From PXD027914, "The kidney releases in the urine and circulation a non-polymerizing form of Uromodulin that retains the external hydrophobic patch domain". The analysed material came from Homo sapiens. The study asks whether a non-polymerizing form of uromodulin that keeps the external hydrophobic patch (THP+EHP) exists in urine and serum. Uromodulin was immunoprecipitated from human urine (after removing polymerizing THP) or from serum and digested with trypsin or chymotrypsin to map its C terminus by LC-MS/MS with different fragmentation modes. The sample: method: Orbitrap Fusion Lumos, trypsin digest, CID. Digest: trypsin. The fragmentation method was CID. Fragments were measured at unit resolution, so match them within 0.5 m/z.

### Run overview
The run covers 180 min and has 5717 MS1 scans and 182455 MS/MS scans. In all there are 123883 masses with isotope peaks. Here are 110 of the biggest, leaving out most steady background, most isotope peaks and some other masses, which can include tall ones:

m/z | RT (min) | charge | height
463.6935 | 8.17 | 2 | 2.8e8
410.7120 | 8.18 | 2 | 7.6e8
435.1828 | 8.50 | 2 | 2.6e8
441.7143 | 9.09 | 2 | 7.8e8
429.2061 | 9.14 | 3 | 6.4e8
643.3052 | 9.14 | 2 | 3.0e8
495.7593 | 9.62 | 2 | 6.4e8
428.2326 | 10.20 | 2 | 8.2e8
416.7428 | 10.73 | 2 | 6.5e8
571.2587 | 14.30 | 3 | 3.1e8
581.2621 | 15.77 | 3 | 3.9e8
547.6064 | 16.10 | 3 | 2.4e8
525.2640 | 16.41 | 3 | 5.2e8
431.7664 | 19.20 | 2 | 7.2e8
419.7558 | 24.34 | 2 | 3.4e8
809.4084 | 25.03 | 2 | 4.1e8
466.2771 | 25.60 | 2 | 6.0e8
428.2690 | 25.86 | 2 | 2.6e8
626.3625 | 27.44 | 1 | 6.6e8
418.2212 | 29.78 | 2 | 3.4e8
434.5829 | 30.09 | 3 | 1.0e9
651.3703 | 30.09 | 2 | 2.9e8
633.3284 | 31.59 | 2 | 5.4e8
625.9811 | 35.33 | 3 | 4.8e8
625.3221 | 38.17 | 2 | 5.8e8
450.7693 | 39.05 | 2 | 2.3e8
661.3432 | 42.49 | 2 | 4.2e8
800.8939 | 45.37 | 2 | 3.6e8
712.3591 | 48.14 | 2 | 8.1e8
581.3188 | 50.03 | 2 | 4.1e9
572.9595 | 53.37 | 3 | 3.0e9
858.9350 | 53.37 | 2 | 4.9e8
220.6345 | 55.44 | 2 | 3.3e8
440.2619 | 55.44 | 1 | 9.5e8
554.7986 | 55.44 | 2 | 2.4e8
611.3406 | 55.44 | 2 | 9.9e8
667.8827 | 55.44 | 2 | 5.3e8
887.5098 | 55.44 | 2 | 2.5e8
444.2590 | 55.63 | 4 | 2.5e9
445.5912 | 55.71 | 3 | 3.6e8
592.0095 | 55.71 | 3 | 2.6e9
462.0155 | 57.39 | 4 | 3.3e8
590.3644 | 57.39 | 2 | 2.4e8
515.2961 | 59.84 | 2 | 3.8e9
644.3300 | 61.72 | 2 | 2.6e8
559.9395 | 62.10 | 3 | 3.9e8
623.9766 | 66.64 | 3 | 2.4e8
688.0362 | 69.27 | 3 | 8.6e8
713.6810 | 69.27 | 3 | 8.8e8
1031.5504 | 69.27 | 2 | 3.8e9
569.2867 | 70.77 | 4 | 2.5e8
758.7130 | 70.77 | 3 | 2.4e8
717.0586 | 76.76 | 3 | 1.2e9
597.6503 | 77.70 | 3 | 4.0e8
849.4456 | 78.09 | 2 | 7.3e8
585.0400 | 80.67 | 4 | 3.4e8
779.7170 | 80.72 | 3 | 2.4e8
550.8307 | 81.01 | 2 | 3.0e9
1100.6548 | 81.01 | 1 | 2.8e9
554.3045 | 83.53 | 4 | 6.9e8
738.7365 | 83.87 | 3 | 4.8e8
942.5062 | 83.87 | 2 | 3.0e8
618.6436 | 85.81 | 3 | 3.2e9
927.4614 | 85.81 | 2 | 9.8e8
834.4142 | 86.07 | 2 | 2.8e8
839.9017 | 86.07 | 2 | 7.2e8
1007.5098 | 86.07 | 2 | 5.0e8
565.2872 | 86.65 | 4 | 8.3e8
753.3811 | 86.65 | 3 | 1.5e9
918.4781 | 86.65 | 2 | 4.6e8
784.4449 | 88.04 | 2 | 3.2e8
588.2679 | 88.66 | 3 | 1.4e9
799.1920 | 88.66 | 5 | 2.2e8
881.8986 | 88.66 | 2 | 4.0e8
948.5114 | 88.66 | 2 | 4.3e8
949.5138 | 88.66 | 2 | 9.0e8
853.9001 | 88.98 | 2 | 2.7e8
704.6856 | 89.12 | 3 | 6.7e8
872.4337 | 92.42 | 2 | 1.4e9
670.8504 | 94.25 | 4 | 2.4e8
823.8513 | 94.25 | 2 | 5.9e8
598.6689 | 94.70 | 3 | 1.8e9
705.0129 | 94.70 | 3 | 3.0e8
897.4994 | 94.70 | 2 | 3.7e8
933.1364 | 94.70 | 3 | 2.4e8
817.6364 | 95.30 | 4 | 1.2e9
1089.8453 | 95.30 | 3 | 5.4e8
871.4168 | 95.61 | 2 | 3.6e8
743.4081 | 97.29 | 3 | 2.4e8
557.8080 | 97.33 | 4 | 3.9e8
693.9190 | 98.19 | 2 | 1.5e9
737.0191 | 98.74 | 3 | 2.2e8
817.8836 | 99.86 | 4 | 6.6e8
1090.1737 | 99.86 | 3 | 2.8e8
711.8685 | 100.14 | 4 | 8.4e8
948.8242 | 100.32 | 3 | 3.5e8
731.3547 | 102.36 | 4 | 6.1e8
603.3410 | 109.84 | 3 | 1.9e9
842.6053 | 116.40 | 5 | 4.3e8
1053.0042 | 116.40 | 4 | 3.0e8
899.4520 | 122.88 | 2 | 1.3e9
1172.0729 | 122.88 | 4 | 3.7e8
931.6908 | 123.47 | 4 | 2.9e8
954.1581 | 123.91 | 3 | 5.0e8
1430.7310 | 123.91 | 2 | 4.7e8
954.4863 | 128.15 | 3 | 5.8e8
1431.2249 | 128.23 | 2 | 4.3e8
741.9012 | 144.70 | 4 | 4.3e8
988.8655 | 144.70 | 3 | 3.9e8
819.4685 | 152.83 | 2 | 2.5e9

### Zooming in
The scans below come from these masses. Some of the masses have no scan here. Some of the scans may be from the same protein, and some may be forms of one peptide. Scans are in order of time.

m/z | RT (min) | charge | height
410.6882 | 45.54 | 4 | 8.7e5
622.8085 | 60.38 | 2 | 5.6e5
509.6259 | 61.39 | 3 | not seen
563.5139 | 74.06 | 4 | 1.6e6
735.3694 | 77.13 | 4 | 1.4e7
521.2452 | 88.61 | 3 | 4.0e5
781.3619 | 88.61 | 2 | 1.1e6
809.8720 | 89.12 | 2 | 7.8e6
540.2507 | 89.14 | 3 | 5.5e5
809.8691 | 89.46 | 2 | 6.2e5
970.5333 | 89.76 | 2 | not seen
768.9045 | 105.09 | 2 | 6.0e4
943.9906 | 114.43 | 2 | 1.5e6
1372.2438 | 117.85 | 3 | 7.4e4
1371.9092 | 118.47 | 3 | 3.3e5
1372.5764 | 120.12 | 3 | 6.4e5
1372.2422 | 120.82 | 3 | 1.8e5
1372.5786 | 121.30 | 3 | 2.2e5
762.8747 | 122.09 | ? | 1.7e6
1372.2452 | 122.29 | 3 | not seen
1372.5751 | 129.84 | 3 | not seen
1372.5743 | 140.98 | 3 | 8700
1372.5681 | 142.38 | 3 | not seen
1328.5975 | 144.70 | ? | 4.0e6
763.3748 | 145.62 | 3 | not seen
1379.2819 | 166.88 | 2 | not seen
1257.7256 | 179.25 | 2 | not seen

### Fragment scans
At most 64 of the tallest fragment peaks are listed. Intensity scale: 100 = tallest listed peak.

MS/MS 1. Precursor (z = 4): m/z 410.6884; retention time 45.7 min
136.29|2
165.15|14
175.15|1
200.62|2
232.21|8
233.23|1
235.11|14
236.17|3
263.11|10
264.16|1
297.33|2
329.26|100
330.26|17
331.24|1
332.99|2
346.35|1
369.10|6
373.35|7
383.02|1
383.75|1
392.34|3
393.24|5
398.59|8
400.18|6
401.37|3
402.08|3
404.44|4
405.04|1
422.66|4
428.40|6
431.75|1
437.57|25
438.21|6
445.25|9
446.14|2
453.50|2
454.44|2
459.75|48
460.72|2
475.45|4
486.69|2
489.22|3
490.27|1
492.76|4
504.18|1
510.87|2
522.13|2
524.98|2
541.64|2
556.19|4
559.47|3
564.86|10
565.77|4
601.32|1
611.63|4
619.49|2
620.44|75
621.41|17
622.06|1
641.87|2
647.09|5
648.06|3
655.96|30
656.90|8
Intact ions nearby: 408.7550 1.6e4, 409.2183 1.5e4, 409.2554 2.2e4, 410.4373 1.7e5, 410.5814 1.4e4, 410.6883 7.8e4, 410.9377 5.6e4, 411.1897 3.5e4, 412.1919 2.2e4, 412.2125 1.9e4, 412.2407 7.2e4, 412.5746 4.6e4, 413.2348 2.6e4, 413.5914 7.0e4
Leading candidate: NNTAASPMSTATSSSGR (98%)
Source protein: Transcription initiation protein SPT3 homolog (SUPT3H, O75486)
Fragment annotation: 232.21 -> y2+; 492.76 -> y10++; 620.44 -> y13++; 655.96 -> y14++; 559.47 -> b6+; 437.57 -> b9++

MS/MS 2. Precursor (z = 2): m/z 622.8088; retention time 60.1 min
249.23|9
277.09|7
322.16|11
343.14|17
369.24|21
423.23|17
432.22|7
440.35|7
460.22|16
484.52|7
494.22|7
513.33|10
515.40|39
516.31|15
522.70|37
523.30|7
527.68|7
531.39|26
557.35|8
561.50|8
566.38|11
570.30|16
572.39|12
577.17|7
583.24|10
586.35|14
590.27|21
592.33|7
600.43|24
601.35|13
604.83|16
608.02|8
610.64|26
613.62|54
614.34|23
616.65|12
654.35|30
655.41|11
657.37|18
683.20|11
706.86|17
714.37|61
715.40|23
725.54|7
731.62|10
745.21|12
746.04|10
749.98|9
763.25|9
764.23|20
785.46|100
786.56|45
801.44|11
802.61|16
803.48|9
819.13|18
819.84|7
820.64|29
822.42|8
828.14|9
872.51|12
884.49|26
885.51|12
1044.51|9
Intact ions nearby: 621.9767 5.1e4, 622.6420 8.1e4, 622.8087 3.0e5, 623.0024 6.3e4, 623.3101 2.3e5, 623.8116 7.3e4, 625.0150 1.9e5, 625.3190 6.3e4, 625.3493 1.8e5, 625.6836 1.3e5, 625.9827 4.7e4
Leading candidate: none found

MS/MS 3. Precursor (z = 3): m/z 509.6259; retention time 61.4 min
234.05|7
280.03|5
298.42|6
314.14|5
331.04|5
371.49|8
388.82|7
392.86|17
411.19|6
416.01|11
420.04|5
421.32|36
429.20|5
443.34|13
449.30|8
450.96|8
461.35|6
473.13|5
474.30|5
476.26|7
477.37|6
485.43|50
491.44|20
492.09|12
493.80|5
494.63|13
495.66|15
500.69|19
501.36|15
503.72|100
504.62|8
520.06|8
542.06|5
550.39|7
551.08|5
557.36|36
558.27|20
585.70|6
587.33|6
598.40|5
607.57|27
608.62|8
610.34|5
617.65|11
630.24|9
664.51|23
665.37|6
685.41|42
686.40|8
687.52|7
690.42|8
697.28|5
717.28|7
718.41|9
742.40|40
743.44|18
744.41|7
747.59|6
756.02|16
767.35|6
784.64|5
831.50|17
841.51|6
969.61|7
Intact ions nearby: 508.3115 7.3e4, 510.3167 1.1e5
Leading candidate: KELEEIVQPIISK selected as M+1 (90%)
Source protein: Endoplasmic reticulum chaperone BiP (HSPA5, P11021)
Fragment annotation: 234.05 -> y2+; 557.36 -> y5+; 685.41 -> y6+; 784.64 -> y7+; 392.86 -> y7++; 449.30 -> y8++; 742.40 -> b6+; 841.51 -> b7+; 421.32 -> b7++; 969.61 -> b8+; 485.43 -> b8++; 443.34 -> y4-NH3+; 503.72 -> prec-H2O+++; 686.40 -> y6+ M+1; 743.44 -> b6+ M+1

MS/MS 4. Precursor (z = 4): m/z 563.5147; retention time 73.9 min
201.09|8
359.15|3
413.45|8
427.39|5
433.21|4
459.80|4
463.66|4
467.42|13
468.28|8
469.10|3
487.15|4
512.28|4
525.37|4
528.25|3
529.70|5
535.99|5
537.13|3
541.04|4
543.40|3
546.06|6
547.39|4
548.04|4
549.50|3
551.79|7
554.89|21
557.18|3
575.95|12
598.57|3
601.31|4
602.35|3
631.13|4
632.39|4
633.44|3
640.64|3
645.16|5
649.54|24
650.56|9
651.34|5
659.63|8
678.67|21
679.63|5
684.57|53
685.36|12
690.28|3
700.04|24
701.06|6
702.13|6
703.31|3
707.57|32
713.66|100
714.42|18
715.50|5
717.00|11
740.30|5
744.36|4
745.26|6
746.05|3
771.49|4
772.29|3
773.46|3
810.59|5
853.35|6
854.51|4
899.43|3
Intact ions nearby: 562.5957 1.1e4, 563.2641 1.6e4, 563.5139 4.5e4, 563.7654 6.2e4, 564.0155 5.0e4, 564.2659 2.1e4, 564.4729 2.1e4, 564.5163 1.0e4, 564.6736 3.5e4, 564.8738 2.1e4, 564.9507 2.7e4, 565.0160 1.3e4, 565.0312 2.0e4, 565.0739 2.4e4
Leading candidate: ISC(+57.02)KGSGYTFTDYAMHWVK (99%)
Fragment annotation: 575.95 -> y9++; 649.54 -> y10++; 684.57 -> y17+++; 713.66 -> y18+++; 201.09 -> b2+; 546.06 -> b5+; 690.28 -> b7+; 659.63 -> b12++; 700.04 -> y11++ or y5+; 707.57 -> y18-H2O+++ or y18-NH3+++

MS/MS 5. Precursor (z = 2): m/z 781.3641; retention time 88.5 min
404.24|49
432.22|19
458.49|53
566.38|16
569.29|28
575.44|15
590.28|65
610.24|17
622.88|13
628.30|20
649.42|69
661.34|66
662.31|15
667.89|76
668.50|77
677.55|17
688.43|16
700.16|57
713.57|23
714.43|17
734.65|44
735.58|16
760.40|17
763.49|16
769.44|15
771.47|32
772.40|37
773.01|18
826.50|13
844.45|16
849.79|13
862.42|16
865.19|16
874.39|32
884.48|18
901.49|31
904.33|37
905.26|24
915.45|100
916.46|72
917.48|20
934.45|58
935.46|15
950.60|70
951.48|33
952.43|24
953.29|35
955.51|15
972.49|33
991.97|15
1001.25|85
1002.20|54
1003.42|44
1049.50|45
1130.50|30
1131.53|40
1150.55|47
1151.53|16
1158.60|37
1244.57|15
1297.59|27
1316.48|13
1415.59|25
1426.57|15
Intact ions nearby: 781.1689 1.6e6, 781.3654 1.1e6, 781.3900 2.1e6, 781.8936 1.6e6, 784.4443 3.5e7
Leading candidate: YTFTDYAMHWVK (99%)
Fragment annotation: 432.22 -> y3+; 569.29 -> y4+; 771.47 -> y6+; 934.45 -> y7+; 1049.50 -> y8+; 1150.55 -> y9+; 1297.59 -> y10+; 649.42 -> y10++; 628.30 -> b5+; 862.42 -> b7+; 1130.50 -> b9+; 1316.48 -> b10+; 1415.59 -> b11+; 610.24 -> b5-H2O+; 844.45 -> b7-H2O+; 700.16 -> y5+ or y11++; 772.40 -> prec-H2O++; 935.46 -> y7+ M+1; 1151.53 -> y9+ M+1

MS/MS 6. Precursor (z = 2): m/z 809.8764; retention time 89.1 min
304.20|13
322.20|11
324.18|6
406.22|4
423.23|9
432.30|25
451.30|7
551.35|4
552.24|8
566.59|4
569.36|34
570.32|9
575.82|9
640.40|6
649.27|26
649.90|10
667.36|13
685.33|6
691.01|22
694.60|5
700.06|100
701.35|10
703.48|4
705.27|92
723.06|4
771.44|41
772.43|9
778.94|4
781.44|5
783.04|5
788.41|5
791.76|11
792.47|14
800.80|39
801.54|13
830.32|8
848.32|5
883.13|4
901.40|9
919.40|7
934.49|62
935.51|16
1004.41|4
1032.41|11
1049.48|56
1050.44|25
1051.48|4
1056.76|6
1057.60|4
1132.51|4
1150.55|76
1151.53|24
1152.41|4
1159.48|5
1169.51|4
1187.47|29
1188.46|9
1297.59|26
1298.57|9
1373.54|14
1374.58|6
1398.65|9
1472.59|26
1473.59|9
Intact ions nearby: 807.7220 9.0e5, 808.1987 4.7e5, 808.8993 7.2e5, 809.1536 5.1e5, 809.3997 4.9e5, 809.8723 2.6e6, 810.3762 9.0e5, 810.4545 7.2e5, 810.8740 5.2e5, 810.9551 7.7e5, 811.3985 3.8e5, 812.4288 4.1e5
Compared with scan 5, this peptide measures about 57.02 Da heavier. Recurring here: scan 5's y3+, y4+, y6+, y7+, y8+, y9+, y10+ and y10++. Shifted by that mass: scan 5's b5+ to 685.33 (b6+ here), b7+ to 919.40 (b8+ here), b9+ to 1187.47 (b10+ here), b10+ to 1373.54 (b11+ here), b11+ to 1472.59 (b12+ here).
Leading candidate: GYTFTDYAMHWVK (99%)
Fragment annotation: 432.30 -> y3+; 569.36 -> y4+; 771.44 -> y6+; 934.49 -> y7+; 1049.48 -> y8+; 1150.55 -> y9+; 575.82 -> y9++; 1297.59 -> y10+; 649.27 -> y10++; 1398.65 -> y11+; 700.06 -> y11++; 781.44 -> y12++; 322.20 -> b3+; 685.33 -> b6+; 848.32 -> b7+; 919.40 -> b8+; 1050.44 -> b9+; 1187.47 -> b10+; 1373.54 -> b11+; 1472.59 -> b12+; 551.35 -> y4-H2O+; 1132.51 -> y9-H2O+; 640.40 -> y10-H2O++; 691.01 -> y11-H2O++; 304.20 -> b3-H2O+; 451.30 -> b4-H2O+; 552.24 -> b5-H2O+; 667.36 -> b6-H2O+; 830.32 -> b7-H2O+; 901.40 -> b8-H2O+; 1032.41 -> b9-H2O+; 1169.51 -> b10-H2O+; 1159.48 -> a10+; 800.80 -> prec-H2O++; 772.43 -> y6+ M+1; 935.51 -> y7+ M+1; 1051.48 -> b9+ M+1; 1151.53 -> y9+ M+1; 1188.46 -> b10+ M+1; 1298.57 -> y10+ M+1; 1374.58 -> b11+ M+1; 1473.59 -> b12+ M+1

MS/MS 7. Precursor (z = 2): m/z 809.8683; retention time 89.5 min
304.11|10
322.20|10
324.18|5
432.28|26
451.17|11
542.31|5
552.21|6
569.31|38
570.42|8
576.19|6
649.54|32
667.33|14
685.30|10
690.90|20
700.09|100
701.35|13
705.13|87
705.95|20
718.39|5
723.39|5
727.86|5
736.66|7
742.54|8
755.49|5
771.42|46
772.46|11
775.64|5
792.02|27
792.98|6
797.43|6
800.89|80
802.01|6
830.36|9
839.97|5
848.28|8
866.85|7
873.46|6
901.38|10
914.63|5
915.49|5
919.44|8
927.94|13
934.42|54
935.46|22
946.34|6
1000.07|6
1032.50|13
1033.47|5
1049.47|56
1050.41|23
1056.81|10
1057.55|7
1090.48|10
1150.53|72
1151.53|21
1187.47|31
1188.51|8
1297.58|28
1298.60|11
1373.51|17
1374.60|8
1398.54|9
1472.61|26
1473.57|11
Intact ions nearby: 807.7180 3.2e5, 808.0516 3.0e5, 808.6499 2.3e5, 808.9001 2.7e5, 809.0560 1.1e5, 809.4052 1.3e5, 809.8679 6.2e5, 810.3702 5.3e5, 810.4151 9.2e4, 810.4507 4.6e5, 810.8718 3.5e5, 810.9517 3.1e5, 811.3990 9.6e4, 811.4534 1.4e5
Same precursor as scan 6 and at about the same time. The peaks in common include that scan's y6+, y7+, y8+, y9+, y10+, y10++, y11+ and y11++.
Leading candidate: GYTFTDYAMHWVK (99%)
Fragment annotation: 432.28 -> y3+; 569.31 -> y4+; 771.42 -> y6+; 934.42 -> y7+; 1049.47 -> y8+; 1150.53 -> y9+; 1297.58 -> y10+; 649.54 -> y10++; 1398.54 -> y11+; 700.09 -> y11++; 322.20 -> b3+; 685.30 -> b6+; 848.28 -> b7+; 919.44 -> b8+; 1050.41 -> b9+; 1187.47 -> b10+; 1373.51 -> b11+; 1472.61 -> b12+; 690.90 -> y11-H2O++; 304.11 -> b3-H2O+; 451.17 -> b4-H2O+; 552.21 -> b5-H2O+; 667.33 -> b6-H2O+; 830.36 -> b7-H2O+; 901.38 -> b8-H2O+; 542.31 -> a5+; 1032.50 -> y8-NH3+ or b9-H2O+; 800.89 -> prec-H2O++; 570.42 -> y4+ M+1; 772.46 -> y6+ M+1; 935.46 -> y7+ M+1; 1151.53 -> y9+ M+1; 1188.51 -> b10+ M+1; 1298.60 -> y10+ M+1; 1374.60 -> b11+ M+1; 1473.57 -> b12+ M+1

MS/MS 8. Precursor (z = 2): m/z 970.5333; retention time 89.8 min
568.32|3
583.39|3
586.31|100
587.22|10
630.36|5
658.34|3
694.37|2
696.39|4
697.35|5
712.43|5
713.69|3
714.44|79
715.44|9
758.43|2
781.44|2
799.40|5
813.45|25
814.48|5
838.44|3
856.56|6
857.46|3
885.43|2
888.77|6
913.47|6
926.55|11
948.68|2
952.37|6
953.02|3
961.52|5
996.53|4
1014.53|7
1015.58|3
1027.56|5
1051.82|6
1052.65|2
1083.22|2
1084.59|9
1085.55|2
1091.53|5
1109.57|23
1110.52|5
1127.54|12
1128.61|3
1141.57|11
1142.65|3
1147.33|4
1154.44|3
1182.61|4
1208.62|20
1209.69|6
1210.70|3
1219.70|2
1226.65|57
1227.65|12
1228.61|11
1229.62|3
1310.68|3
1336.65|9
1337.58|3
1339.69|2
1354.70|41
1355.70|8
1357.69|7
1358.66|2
Leading candidate: EVKLLESGGGLVQPGGSLLS (90%)
Fragment annotation: 630.36 -> y7+; 758.43 -> y8+; 857.46 -> y9+; 1027.56 -> y11+; 1084.59 -> y12+; 1141.57 -> y13+; 1228.61 -> y14+; 1357.69 -> y15+; 583.39 -> b5+; 712.43 -> b6+; 799.40 -> b7+; 913.47 -> b9+; 1182.61 -> b12+; 1310.68 -> b13+; 1339.69 -> y15-H2O+; 694.37 -> b6-H2O+; 781.44 -> b7-H2O+; 838.44 -> b8-H2O+; 885.43 -> a9+; 1085.55 -> y12+ M+1; 1142.65 -> y13+ M+1; 1229.62 -> y14+ M+1; 1358.66 -> y15+ M+1

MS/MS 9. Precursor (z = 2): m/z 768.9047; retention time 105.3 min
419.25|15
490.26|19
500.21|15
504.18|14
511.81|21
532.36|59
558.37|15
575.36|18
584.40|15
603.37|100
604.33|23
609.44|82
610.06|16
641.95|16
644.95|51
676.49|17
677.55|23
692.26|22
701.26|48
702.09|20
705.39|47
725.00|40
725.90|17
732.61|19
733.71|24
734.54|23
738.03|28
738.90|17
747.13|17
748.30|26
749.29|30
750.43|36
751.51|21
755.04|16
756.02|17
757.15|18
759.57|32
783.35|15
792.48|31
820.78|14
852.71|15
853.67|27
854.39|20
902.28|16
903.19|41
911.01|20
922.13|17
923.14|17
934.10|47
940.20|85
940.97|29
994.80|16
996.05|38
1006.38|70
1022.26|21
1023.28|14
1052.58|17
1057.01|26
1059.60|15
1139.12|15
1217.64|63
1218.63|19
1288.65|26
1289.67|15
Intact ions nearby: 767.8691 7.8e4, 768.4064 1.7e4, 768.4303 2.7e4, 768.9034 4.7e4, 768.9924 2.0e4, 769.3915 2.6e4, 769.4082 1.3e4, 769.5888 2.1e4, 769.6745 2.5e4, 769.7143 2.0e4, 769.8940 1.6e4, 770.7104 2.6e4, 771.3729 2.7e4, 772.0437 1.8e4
Leading candidate: TFAPEEISAMVLTK (90%)
Source protein: Endoplasmic reticulum chaperone BiP (HSPA5, P11021)
Fragment annotation: 749.29 -> y7+; 1217.64 -> y11+; 609.44 -> y11++; 1288.65 -> y12+; 644.95 -> y12++; 1059.60 -> b10-H2O+; 759.57 -> prec-H2O++; 1218.63 -> y11+ M+1

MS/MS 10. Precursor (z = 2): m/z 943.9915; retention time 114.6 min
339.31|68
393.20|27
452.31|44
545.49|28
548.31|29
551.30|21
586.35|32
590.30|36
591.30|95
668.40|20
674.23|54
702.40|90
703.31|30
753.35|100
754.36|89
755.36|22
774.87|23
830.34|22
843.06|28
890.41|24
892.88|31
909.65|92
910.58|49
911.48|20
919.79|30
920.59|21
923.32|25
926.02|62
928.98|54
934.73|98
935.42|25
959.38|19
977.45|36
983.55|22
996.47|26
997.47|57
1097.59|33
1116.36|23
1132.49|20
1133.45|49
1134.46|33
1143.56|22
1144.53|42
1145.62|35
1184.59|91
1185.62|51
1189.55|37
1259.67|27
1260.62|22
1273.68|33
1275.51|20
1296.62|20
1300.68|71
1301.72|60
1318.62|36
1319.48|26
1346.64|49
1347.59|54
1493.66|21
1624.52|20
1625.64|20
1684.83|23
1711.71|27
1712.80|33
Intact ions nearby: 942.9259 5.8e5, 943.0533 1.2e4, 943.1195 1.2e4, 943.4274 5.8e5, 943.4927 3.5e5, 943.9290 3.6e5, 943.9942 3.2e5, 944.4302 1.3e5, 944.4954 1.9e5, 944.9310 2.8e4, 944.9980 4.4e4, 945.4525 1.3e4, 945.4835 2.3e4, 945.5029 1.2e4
Leading candidate: RRWQQQTASAEEQLR (20%) or STVSKSILDQSISSFMR selected as M+1 (15%)
The fragments do not clearly separate these candidates.
Fragment annotation for the first candidate: 545.49 -> y4+; 674.23 -> y5+; 452.31 -> y8++; 1132.49 -> y10+; 1712.80 -> b14+; 1684.83 -> a14+; 934.73 -> prec-H2O++

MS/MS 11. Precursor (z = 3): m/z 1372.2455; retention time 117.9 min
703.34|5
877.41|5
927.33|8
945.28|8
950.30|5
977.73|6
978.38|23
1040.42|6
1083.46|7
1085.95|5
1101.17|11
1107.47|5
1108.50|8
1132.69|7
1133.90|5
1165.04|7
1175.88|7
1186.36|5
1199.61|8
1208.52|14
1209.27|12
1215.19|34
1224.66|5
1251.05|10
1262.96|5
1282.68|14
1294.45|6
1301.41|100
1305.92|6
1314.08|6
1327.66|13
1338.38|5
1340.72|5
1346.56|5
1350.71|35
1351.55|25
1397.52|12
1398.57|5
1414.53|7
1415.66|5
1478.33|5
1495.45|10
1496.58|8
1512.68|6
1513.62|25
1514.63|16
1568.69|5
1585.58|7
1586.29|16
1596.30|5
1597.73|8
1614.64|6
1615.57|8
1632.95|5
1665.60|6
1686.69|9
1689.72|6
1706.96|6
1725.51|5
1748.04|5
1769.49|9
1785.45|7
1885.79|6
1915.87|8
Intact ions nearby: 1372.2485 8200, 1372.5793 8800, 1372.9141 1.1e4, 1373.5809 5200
Leading candidate: C(+57.02)DPTEVELDNQIVTATQSNIC(+57.02)DEDSATETC(+57.02)YTYDR selected as M+1 (30%) or C(+57.02)DPTEVELDN(+0.98)QIVTATQSNIC(+57.02)DEDSATETC(+57.02)YTYDR (15%) or C(+57.02)DPTEVELDNQ(+0.98)IVTATQSNIC(+57.02)DEDSATETC(+57.02)YTYDR (10%) or C(+57.02)DPTEVELDNQIVTATQSN(+0.98)IC(+57.02)DEDSATETC(+57.02)YTYDR (10%)
Source protein: Immunoglobulin J chain (JCHAIN, P01591), if the peptide is right
Fragment annotation for the first candidate: 877.41 -> y6+; 978.38 -> y7+; 1107.47 -> y8+; 1208.52 -> y9+; 1725.51 -> y14+; 1885.79 -> y15+; 1215.19 -> y20++; 1350.71 -> y23++; 1585.58 -> y27++; 1706.96 -> y29++; 1414.53 -> b12+; 1513.62 -> b13+; 1614.64 -> b14+; 1568.69 -> b28++; 927.33 -> b8-NH3+; 1397.52 -> b12-NH3+; 1597.73 -> b14-NH3+; 1301.41 -> b11+ or y22++; 1495.45 -> b27-H2O++ or b13-H2O+; 1398.57 -> b12-NH3+ M+1; 1415.66 -> b12+ M+1; 1514.63 -> b13+ M+1

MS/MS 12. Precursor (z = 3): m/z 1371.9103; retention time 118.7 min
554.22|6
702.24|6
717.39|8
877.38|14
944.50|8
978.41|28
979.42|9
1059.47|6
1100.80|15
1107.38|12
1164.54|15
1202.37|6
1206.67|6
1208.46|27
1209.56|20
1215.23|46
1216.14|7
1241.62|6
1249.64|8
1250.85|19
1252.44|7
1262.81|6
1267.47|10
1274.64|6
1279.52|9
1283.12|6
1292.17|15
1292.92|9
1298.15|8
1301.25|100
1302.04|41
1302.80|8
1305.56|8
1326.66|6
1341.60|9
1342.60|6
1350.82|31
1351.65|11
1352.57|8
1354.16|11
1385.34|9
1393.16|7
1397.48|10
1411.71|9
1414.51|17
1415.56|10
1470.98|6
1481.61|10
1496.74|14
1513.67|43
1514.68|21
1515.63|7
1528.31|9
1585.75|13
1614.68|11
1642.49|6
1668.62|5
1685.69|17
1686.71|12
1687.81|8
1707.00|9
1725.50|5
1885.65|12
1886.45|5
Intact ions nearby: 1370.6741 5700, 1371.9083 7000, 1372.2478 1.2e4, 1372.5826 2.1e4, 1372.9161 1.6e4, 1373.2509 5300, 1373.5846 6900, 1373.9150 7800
Leading candidate: C(+57.02)DPTEVELDNQIVTATQSNIC(+57.02)DEDSATETC(+57.02)YTYDR (99%)
Source protein: Immunoglobulin J chain (JCHAIN, P01591)
Fragment annotation: 554.22 -> y4+; 717.39 -> y5+; 877.38 -> y6+; 978.41 -> y7+; 1107.38 -> y8+; 1208.46 -> y9+; 1279.52 -> y10+; 1481.61 -> y12+; 1725.50 -> y14+; 1885.65 -> y15+; 1100.80 -> y18++; 1164.54 -> y19++; 1215.23 -> y20++; 1250.85 -> y21++; 1301.25 -> y22++; 1350.82 -> y23++; 1470.98 -> y25++; 1528.31 -> y26++; 1585.75 -> y27++; 1642.49 -> y28++; 1707.00 -> y29++; 702.24 -> b6+; 944.50 -> b8+; 1059.47 -> b9+; 1414.51 -> b12+; 1513.67 -> b13+; 1614.68 -> b14+; 1685.69 -> b15+; 1252.44 -> b22++; 1241.62 -> y21-H2O++; 1292.17 -> y22-H2O++; 1341.60 -> y23-H2O++; 1397.48 -> b12-NH3+; 1668.62 -> b15-NH3+; 979.42 -> y7+ M+1; 1209.56 -> y9+ M+1; 1415.56 -> b12+ M+1; 1514.68 -> b13+ M+1; 1686.71 -> b15+ M+1

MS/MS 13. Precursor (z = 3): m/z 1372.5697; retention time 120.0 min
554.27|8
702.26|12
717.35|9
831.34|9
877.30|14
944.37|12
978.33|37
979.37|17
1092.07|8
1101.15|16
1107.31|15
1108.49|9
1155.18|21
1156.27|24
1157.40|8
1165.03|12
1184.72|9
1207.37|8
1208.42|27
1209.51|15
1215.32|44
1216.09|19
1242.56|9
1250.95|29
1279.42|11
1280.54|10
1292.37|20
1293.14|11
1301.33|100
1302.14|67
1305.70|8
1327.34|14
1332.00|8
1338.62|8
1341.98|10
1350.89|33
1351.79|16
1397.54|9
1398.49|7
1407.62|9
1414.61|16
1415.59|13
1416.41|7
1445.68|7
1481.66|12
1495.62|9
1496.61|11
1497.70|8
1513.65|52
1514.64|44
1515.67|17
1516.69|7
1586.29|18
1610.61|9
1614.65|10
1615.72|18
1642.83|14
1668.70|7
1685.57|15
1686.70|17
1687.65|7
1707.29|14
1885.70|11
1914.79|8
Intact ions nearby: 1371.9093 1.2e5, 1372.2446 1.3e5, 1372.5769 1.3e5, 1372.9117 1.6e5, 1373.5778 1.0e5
Leading candidate: C(+57.02)DPTEVELDNQIVTATQSN(+0.98)IC(+57.02)DEDSATETC(+57.02)YTYDR selected as M+1 (50%) or C(+57.02)DPTEVELDN(+0.98)QIVTATQSN(+0.98)IC(+57.02)DEDSATETC(+57.02)YTYDR (20%) or C(+57.02)DPTEVELDNQ(+0.98)IVTATQSN(+0.98)IC(+57.02)DEDSATETC(+57.02)YTYDR (10%)
Source protein: Immunoglobulin J chain (JCHAIN, P01591), if the peptide is right
Fragment annotation for the first candidate: 717.35 -> y5+; 877.30 -> y6+; 978.33 -> y7+; 1107.31 -> y8+; 1208.42 -> y9+; 1279.42 -> y10+; 1481.66 -> y12+; 1610.61 -> y13+; 1885.70 -> y15+; 1101.15 -> y18++; 1165.03 -> y19++; 1215.32 -> y20++; 1250.95 -> y21++; 1350.89 -> y23++; 1407.62 -> y24++; 1586.29 -> y27++; 1642.83 -> y28++; 1707.29 -> y29++; 702.26 -> b6+; 831.34 -> b7+; 944.37 -> b8+; 1414.61 -> b12+; 1513.65 -> b13+; 1614.65 -> b14+; 1685.57 -> b15+; 1914.79 -> b17+; 1092.07 -> y18-H2O++; 1341.98 -> y23-H2O++; 1397.54 -> b12-NH3+; 1496.61 -> b13-NH3+; 1668.70 -> b15-NH3+; 1301.33 -> b11+ or y22++; 1495.62 -> b13-H2O+ or b27-H2O++; 979.37 -> y7+ M+1; 1108.49 -> y8+ M+1; 1209.51 -> y9+ M+1; 1280.54 -> y10+ M+1; 1398.49 -> b12-NH3+ M+1; 1415.59 -> b12+ M+1; 1497.70 -> b13-NH3+ M+1; 1514.64 -> b13+ M+1; 1686.70 -> b15+ M+1

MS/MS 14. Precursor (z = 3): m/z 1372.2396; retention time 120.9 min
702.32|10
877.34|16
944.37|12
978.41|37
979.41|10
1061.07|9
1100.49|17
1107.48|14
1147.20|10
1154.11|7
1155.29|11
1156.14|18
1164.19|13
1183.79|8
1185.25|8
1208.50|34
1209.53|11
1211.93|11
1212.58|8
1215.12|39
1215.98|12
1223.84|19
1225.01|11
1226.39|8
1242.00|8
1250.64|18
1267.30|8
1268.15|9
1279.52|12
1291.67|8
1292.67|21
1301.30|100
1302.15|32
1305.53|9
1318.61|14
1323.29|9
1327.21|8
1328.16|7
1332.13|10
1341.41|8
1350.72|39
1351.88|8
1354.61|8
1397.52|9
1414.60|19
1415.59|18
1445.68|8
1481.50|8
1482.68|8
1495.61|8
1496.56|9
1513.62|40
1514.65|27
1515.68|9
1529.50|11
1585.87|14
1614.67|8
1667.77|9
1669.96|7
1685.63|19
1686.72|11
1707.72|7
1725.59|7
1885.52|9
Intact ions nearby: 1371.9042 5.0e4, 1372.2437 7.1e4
Leading candidate: C(+57.02)DPTEVELDNQ(+0.98)IVTATQSNIC(+57.02)DEDSATETC(+57.02)YTYDR (30%) or C(+57.02)DPTEVELDNQIVTATQSNIC(+57.02)DEDSATETC(+57.02)YTYDR selected as M+1 (30%) or C(+57.02)DPTEVELDN(+0.98)QIVTATQSNIC(+57.02)DEDSATETC(+57.02)YTYDR (30%)
Source protein: Immunoglobulin J chain (JCHAIN, P01591)
Fragment annotation for the first candidate: 877.34 -> y6+; 978.41 -> y7+; 1107.48 -> y8+; 1208.50 -> y9+; 1279.52 -> y10+; 1481.50 -> y12+; 1725.59 -> y14+; 1100.49 -> y18++; 1215.12 -> y20++; 1250.64 -> y21++; 1301.30 -> y22++; 1350.72 -> y23++; 702.32 -> b6+; 944.37 -> b8+; 1341.41 -> y23-H2O++; 1397.52 -> b12-H2O+; 1495.61 -> b27-H2O++; 979.41 -> y7+ M+1; 1209.53 -> y9+ M+1; 1482.68 -> y12+ M+1

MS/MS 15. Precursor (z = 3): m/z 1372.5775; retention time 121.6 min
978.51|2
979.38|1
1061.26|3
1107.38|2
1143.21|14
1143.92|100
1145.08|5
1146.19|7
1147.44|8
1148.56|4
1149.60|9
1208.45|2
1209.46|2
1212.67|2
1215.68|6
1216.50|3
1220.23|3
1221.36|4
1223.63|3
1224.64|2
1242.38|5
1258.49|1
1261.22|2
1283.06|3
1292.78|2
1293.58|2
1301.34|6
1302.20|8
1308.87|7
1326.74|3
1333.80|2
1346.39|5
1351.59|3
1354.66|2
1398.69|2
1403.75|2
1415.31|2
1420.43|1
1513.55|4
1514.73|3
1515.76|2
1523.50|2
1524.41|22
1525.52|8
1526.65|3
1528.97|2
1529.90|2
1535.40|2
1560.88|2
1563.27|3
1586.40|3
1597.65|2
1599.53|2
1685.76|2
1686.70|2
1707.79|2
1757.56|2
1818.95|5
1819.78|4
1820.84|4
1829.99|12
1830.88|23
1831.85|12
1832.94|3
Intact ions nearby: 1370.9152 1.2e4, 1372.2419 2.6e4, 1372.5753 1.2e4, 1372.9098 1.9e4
Leading candidate: C(+57.02)DPTEVELDN(+0.98)QIVTATQSNIC(+57.02)DEDSATETC(+57.02)YTYDR selected as M+1 (35%) or C(+57.02)DPTEVELDNQIVTATQSN(+0.98)IC(+57.02)DEDSATETC(+57.02)YTYDR selected as M+1 (15%) or C(+57.02)DPTEVELDN(+0.98)QIVTATQSN(+0.98)IC(+57.02)DEDSATETC(+57.02)YTYDR (10%) or C(+57.02)DPTEVELDNQ(+0.98)IVTATQSN(+0.98)IC(+57.02)DEDSATETC(+57.02)YTYDR (5%)
Source protein: Immunoglobulin J chain (JCHAIN, P01591), if the peptide is right
Fragment annotation for the first candidate: 978.51 -> y7+; 1107.38 -> y8+; 1208.45 -> y9+; 1586.40 -> y27++; 979.38 -> y7+ M+1; 1209.46 -> y9+ M+1

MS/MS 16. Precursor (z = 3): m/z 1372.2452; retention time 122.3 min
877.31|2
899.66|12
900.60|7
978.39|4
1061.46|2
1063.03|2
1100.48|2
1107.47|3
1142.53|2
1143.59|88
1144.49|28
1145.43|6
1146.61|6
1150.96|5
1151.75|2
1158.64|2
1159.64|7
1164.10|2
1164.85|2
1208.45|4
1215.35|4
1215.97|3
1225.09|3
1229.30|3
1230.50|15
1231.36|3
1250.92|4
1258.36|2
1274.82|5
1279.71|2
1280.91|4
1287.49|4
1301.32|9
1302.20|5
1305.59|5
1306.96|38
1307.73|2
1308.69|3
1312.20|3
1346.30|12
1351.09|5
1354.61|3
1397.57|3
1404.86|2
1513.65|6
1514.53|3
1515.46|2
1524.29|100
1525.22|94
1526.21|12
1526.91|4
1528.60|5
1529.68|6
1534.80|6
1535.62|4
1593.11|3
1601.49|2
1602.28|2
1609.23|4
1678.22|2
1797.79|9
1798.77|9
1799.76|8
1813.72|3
Leading candidate: C(+57.02)DPTEVELDNQIVTATQSN(+0.98)IC(+57.02)DEDSATETC(+57.02)YTYDR (30%) or C(+57.02)DPTEVELDNQIVTATQSNIC(+57.02)DEDSATETC(+57.02)YTYDR selected as M+1 (30%) or C(+57.02)DPTEVELDNQIVTATQ(+0.98)SNIC(+57.02)DEDSATETC(+57.02)YTYDR (25%)
Source protein: Immunoglobulin J chain (JCHAIN, P01591)
Fragment annotation for the first candidate: 877.31 -> y6+; 978.39 -> y7+; 1107.47 -> y8+; 1208.45 -> y9+; 1279.71 -> y10+; 1351.09 -> y23++; 1528.60 -> y26++; 1513.65 -> b13+; 1397.57 -> b12-NH3+; 1301.32 -> y22++ or b11+; 1514.53 -> b13+ M+1

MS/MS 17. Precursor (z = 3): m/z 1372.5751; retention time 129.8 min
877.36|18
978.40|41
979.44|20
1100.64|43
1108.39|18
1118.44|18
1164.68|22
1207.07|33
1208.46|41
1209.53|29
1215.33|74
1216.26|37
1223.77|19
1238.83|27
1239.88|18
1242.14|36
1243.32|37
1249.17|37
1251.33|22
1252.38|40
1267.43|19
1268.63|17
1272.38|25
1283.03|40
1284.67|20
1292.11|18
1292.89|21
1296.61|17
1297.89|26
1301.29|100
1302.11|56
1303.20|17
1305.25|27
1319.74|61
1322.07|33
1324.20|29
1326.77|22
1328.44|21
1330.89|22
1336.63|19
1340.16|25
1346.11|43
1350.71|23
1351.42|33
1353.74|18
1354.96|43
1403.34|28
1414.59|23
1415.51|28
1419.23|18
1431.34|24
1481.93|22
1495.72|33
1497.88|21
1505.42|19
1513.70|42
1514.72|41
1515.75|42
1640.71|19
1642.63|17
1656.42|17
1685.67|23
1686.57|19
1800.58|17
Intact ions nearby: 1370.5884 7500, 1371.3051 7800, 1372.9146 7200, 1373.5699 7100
Leading candidate: C(+57.02)DPTEVELDNQIVTATQSN(+0.98)IC(+57.02)DEDSATETC(+57.02)YTYDR selected as M+1 (30%) or C(+57.02)DPTEVELDN(+0.98)QIVTATQSNIC(+57.02)DEDSATETC(+57.02)YTYDR selected as M+1 (30%) or C(+57.02)DPTEVELDNQIVTATQ(+0.98)SN(+0.98)IC(+57.02)DEDSATETC(+57.02)YTYDR (15%)
Source protein: Immunoglobulin J chain (JCHAIN, P01591), if the peptide is right
Fragment annotation for the first candidate: 877.36 -> y6+; 978.40 -> y7+; 1208.46 -> y9+; 1215.33 -> y20++; 1251.33 -> y21++; 1351.42 -> y23++; 1642.63 -> y28++; 1414.59 -> b12+; 1513.70 -> b13+; 1685.67 -> b15+; 1301.29 -> y22++ or b11+; 1495.72 -> b27-H2O++ or b13-H2O+; 979.44 -> y7+ M+1; 1209.53 -> y9+ M+1; 1514.72 -> b13+ M+1; 1686.57 -> b15+ M+1

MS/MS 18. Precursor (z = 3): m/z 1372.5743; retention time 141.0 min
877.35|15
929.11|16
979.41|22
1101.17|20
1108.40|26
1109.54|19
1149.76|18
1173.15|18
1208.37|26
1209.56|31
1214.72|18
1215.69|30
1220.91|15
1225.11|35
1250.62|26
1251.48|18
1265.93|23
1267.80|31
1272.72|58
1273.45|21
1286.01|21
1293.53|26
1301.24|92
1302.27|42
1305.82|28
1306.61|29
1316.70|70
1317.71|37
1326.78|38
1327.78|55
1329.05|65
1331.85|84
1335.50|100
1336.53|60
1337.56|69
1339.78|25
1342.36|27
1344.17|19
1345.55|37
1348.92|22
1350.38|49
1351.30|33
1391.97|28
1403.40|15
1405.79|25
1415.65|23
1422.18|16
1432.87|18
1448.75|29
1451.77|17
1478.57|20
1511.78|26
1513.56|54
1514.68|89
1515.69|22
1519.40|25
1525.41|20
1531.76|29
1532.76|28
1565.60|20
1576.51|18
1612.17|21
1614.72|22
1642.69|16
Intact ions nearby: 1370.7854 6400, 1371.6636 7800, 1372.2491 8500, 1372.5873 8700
Leading candidate: C(+57.02)DPTEVELDNQ(+0.98)IVTATQSNIC(+57.02)DEDSATETC(+57.02)YTYDR selected as M+1 (60%) or C(+57.02)DPTEVELDNQIVTATQSN(+0.98)IC(+57.02)DEDSATETC(+57.02)YTYDR selected as M+1 (15%)
Source protein: Immunoglobulin J chain (JCHAIN, P01591), if the peptide is right
Fragment annotation for the first candidate: 877.35 -> y6+; 1208.37 -> y9+; 1250.62 -> y21++; 1301.24 -> y22++; 1350.38 -> y23++; 1642.69 -> y28++; 1415.65 -> b12+; 1514.68 -> b13+; 1515.69 -> b13+ M+1

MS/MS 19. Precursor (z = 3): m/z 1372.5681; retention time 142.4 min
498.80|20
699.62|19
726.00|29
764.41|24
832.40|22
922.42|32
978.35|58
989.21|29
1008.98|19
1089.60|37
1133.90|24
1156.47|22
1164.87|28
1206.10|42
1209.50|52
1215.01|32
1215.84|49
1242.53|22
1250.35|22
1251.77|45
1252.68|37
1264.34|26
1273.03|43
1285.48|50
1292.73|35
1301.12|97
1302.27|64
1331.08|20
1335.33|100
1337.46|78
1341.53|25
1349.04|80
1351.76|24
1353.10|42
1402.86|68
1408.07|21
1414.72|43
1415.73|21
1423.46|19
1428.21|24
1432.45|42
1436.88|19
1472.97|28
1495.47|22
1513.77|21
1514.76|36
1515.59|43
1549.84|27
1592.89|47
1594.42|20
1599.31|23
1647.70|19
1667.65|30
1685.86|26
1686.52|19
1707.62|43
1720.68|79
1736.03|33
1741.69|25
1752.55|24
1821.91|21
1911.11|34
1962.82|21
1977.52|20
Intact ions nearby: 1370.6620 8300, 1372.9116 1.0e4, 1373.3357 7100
Leading candidate: C(+57.02)DPTEVELDNQIVTATQ(+0.98)SN(+0.98)IC(+57.02)DEDSATETC(+57.02)YTYDR (25%)
Source protein: Immunoglobulin J chain (JCHAIN, P01591), if the peptide is right
Fragment annotation: 978.35 -> y7+; 1215.84 -> y20++; 1251.77 -> y21++; 1351.76 -> y23++; 1408.07 -> y24++; 1707.62 -> y29++; 1821.91 -> y31++; 1414.72 -> b12+; 1513.77 -> b13+; 1685.86 -> b15+; 1242.53 -> y21-H2O++; 1667.65 -> b15-H2O+; 1156.47 -> b10-NH3+ or y19-H2O++; 1415.73 -> b12+ M+1

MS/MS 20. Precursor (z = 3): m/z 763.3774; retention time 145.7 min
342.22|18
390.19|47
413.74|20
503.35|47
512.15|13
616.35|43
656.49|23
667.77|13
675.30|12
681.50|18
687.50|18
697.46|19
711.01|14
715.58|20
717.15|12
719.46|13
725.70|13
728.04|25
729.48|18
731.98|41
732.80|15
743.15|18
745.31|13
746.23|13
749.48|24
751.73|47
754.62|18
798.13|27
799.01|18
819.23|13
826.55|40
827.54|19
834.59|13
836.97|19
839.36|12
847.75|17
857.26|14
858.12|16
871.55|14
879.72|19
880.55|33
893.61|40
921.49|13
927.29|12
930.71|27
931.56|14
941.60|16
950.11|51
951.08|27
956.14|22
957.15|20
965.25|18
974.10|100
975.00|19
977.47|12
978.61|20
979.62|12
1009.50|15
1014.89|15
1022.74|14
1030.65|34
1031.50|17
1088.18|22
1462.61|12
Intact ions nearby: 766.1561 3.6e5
Leading candidate: SVNKVGASDPSDSSDPQIAKER selected as M+1 (30%) or SVNKVGASDPSDSSDPQ(+0.98)IAKER (20%)
A deamidated peptide is hard to tell from a heavier isotope of the unmodified one.
Source protein: Titin (TTN, Q8WZ42), if the peptide is right
Fragment annotation for the first candidate: 503.35 -> y4+; 616.35 -> y5+; 880.55 -> y17++; 656.49 -> b7+

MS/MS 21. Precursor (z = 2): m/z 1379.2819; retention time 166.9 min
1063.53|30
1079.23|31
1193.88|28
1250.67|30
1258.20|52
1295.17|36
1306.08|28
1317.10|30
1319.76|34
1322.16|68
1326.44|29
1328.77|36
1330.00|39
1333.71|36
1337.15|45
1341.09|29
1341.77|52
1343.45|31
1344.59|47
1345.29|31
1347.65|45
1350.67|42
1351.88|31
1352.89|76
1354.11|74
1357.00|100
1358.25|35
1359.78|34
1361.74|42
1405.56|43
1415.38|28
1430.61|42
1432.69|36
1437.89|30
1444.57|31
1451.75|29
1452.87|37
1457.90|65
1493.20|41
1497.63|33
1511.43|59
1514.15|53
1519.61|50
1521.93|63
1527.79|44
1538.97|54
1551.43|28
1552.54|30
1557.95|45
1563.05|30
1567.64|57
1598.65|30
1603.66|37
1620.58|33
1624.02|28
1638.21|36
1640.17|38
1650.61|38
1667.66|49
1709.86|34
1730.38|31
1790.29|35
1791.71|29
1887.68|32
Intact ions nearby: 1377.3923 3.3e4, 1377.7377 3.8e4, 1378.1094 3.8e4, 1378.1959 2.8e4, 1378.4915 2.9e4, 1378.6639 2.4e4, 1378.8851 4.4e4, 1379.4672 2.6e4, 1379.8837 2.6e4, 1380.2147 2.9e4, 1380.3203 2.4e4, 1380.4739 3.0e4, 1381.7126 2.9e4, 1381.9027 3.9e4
Leading candidate: unknown

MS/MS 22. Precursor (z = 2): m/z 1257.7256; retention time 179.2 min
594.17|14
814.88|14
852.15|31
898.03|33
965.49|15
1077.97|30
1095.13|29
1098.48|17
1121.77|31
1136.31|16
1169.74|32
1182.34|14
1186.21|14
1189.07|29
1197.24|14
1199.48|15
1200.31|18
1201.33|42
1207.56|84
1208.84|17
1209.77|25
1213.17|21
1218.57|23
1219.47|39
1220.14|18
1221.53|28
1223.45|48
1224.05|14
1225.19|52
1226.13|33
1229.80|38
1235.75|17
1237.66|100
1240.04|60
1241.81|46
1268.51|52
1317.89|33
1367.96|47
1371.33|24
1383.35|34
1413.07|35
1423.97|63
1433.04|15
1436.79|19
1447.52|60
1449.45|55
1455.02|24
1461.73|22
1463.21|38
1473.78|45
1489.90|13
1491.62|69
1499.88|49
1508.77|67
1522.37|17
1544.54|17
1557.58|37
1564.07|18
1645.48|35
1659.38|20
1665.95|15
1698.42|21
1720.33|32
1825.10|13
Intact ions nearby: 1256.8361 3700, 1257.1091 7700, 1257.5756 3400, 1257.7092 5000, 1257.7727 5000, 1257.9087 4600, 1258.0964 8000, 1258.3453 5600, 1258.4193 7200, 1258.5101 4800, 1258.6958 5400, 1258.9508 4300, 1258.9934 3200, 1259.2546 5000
Leading candidate: none found

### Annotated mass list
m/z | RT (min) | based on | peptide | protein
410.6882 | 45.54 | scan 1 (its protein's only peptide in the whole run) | NNTAASPMSTATSSSGR | SUPT3H (rests on one peptide)
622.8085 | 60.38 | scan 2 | unknown | -
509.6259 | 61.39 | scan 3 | KELEEIVQPIISK selected as M+1 | HSPA5
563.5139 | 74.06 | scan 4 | ISC(+57.02)KGSGYTFTDYAMHWVK | -
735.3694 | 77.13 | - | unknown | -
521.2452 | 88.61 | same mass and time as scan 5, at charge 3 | YTFTDYAMHWVK | -
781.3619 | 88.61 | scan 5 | YTFTDYAMHWVK | -
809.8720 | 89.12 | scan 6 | GYTFTDYAMHWVK | -
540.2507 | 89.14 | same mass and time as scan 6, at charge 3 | GYTFTDYAMHWVK | -
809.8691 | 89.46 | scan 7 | GYTFTDYAMHWVK | -
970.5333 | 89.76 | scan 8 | EVKLLESGGGLVQPGGSLLS | -
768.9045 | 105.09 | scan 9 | TFAPEEISAMVLTK | HSPA5
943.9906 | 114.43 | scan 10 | RRWQQQTASAEEQLR (only a guess) | -
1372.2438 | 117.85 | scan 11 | C(+57.02)DPTEVELDNQIVTATQSNIC(+57.02)DEDSATETC(+57.02)YTYDR selected as M+1 (only a guess) | JCHAIN, if the peptide is right
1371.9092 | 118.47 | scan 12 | C(+57.02)DPTEVELDNQIVTATQSNIC(+57.02)DEDSATETC(+57.02)YTYDR | JCHAIN
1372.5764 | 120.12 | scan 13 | C(+57.02)DPTEVELDNQIVTATQSN(+0.98)IC(+57.02)DEDSATETC(+57.02)YTYDR selected as M+1 (only a guess) | JCHAIN, if the peptide is right
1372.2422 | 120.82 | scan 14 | C(+57.02)DPTEVELDNQ(+0.98)IVTATQSNIC(+57.02)DEDSATETC(+57.02)YTYDR (modification uncertain) | JCHAIN
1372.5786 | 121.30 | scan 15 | C(+57.02)DPTEVELDN(+0.98)QIVTATQSNIC(+57.02)DEDSATETC(+57.02)YTYDR selected as M+1 (only a guess) | JCHAIN, if the peptide is right
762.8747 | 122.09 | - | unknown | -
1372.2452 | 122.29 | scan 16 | C(+57.02)DPTEVELDNQIVTATQSN(+0.98)IC(+57.02)DEDSATETC(+57.02)YTYDR (modification uncertain) | JCHAIN
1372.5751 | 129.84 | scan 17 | C(+57.02)DPTEVELDNQIVTATQSN(+0.98)IC(+57.02)DEDSATETC(+57.02)YTYDR selected as M+1 (only a guess) | JCHAIN, if the peptide is right
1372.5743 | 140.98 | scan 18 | C(+57.02)DPTEVELDNQ(+0.98)IVTATQSNIC(+57.02)DEDSATETC(+57.02)YTYDR selected as M+1 (uncertain) | JCHAIN, if the peptide is right
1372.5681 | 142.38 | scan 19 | C(+57.02)DPTEVELDNQIVTATQ(+0.98)SN(+0.98)IC(+57.02)DEDSATETC(+57.02)YTYDR (only a guess) | JCHAIN, if the peptide is right
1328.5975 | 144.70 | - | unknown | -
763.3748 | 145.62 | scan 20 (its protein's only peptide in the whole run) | SVNKVGASDPSDSSDPQIAKER selected as M+1 (only a guess) | TTN, if the peptide is right (rests on one peptide)
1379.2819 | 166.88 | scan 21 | unknown | -
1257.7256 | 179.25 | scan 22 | unknown | -

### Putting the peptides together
- Scans 3 and 9: 2 peptides of Endoplasmic reticulum chaperone BiP (HSPA5, P11021). These scans cover residues 139-152 and 621-633 of its 654 residues.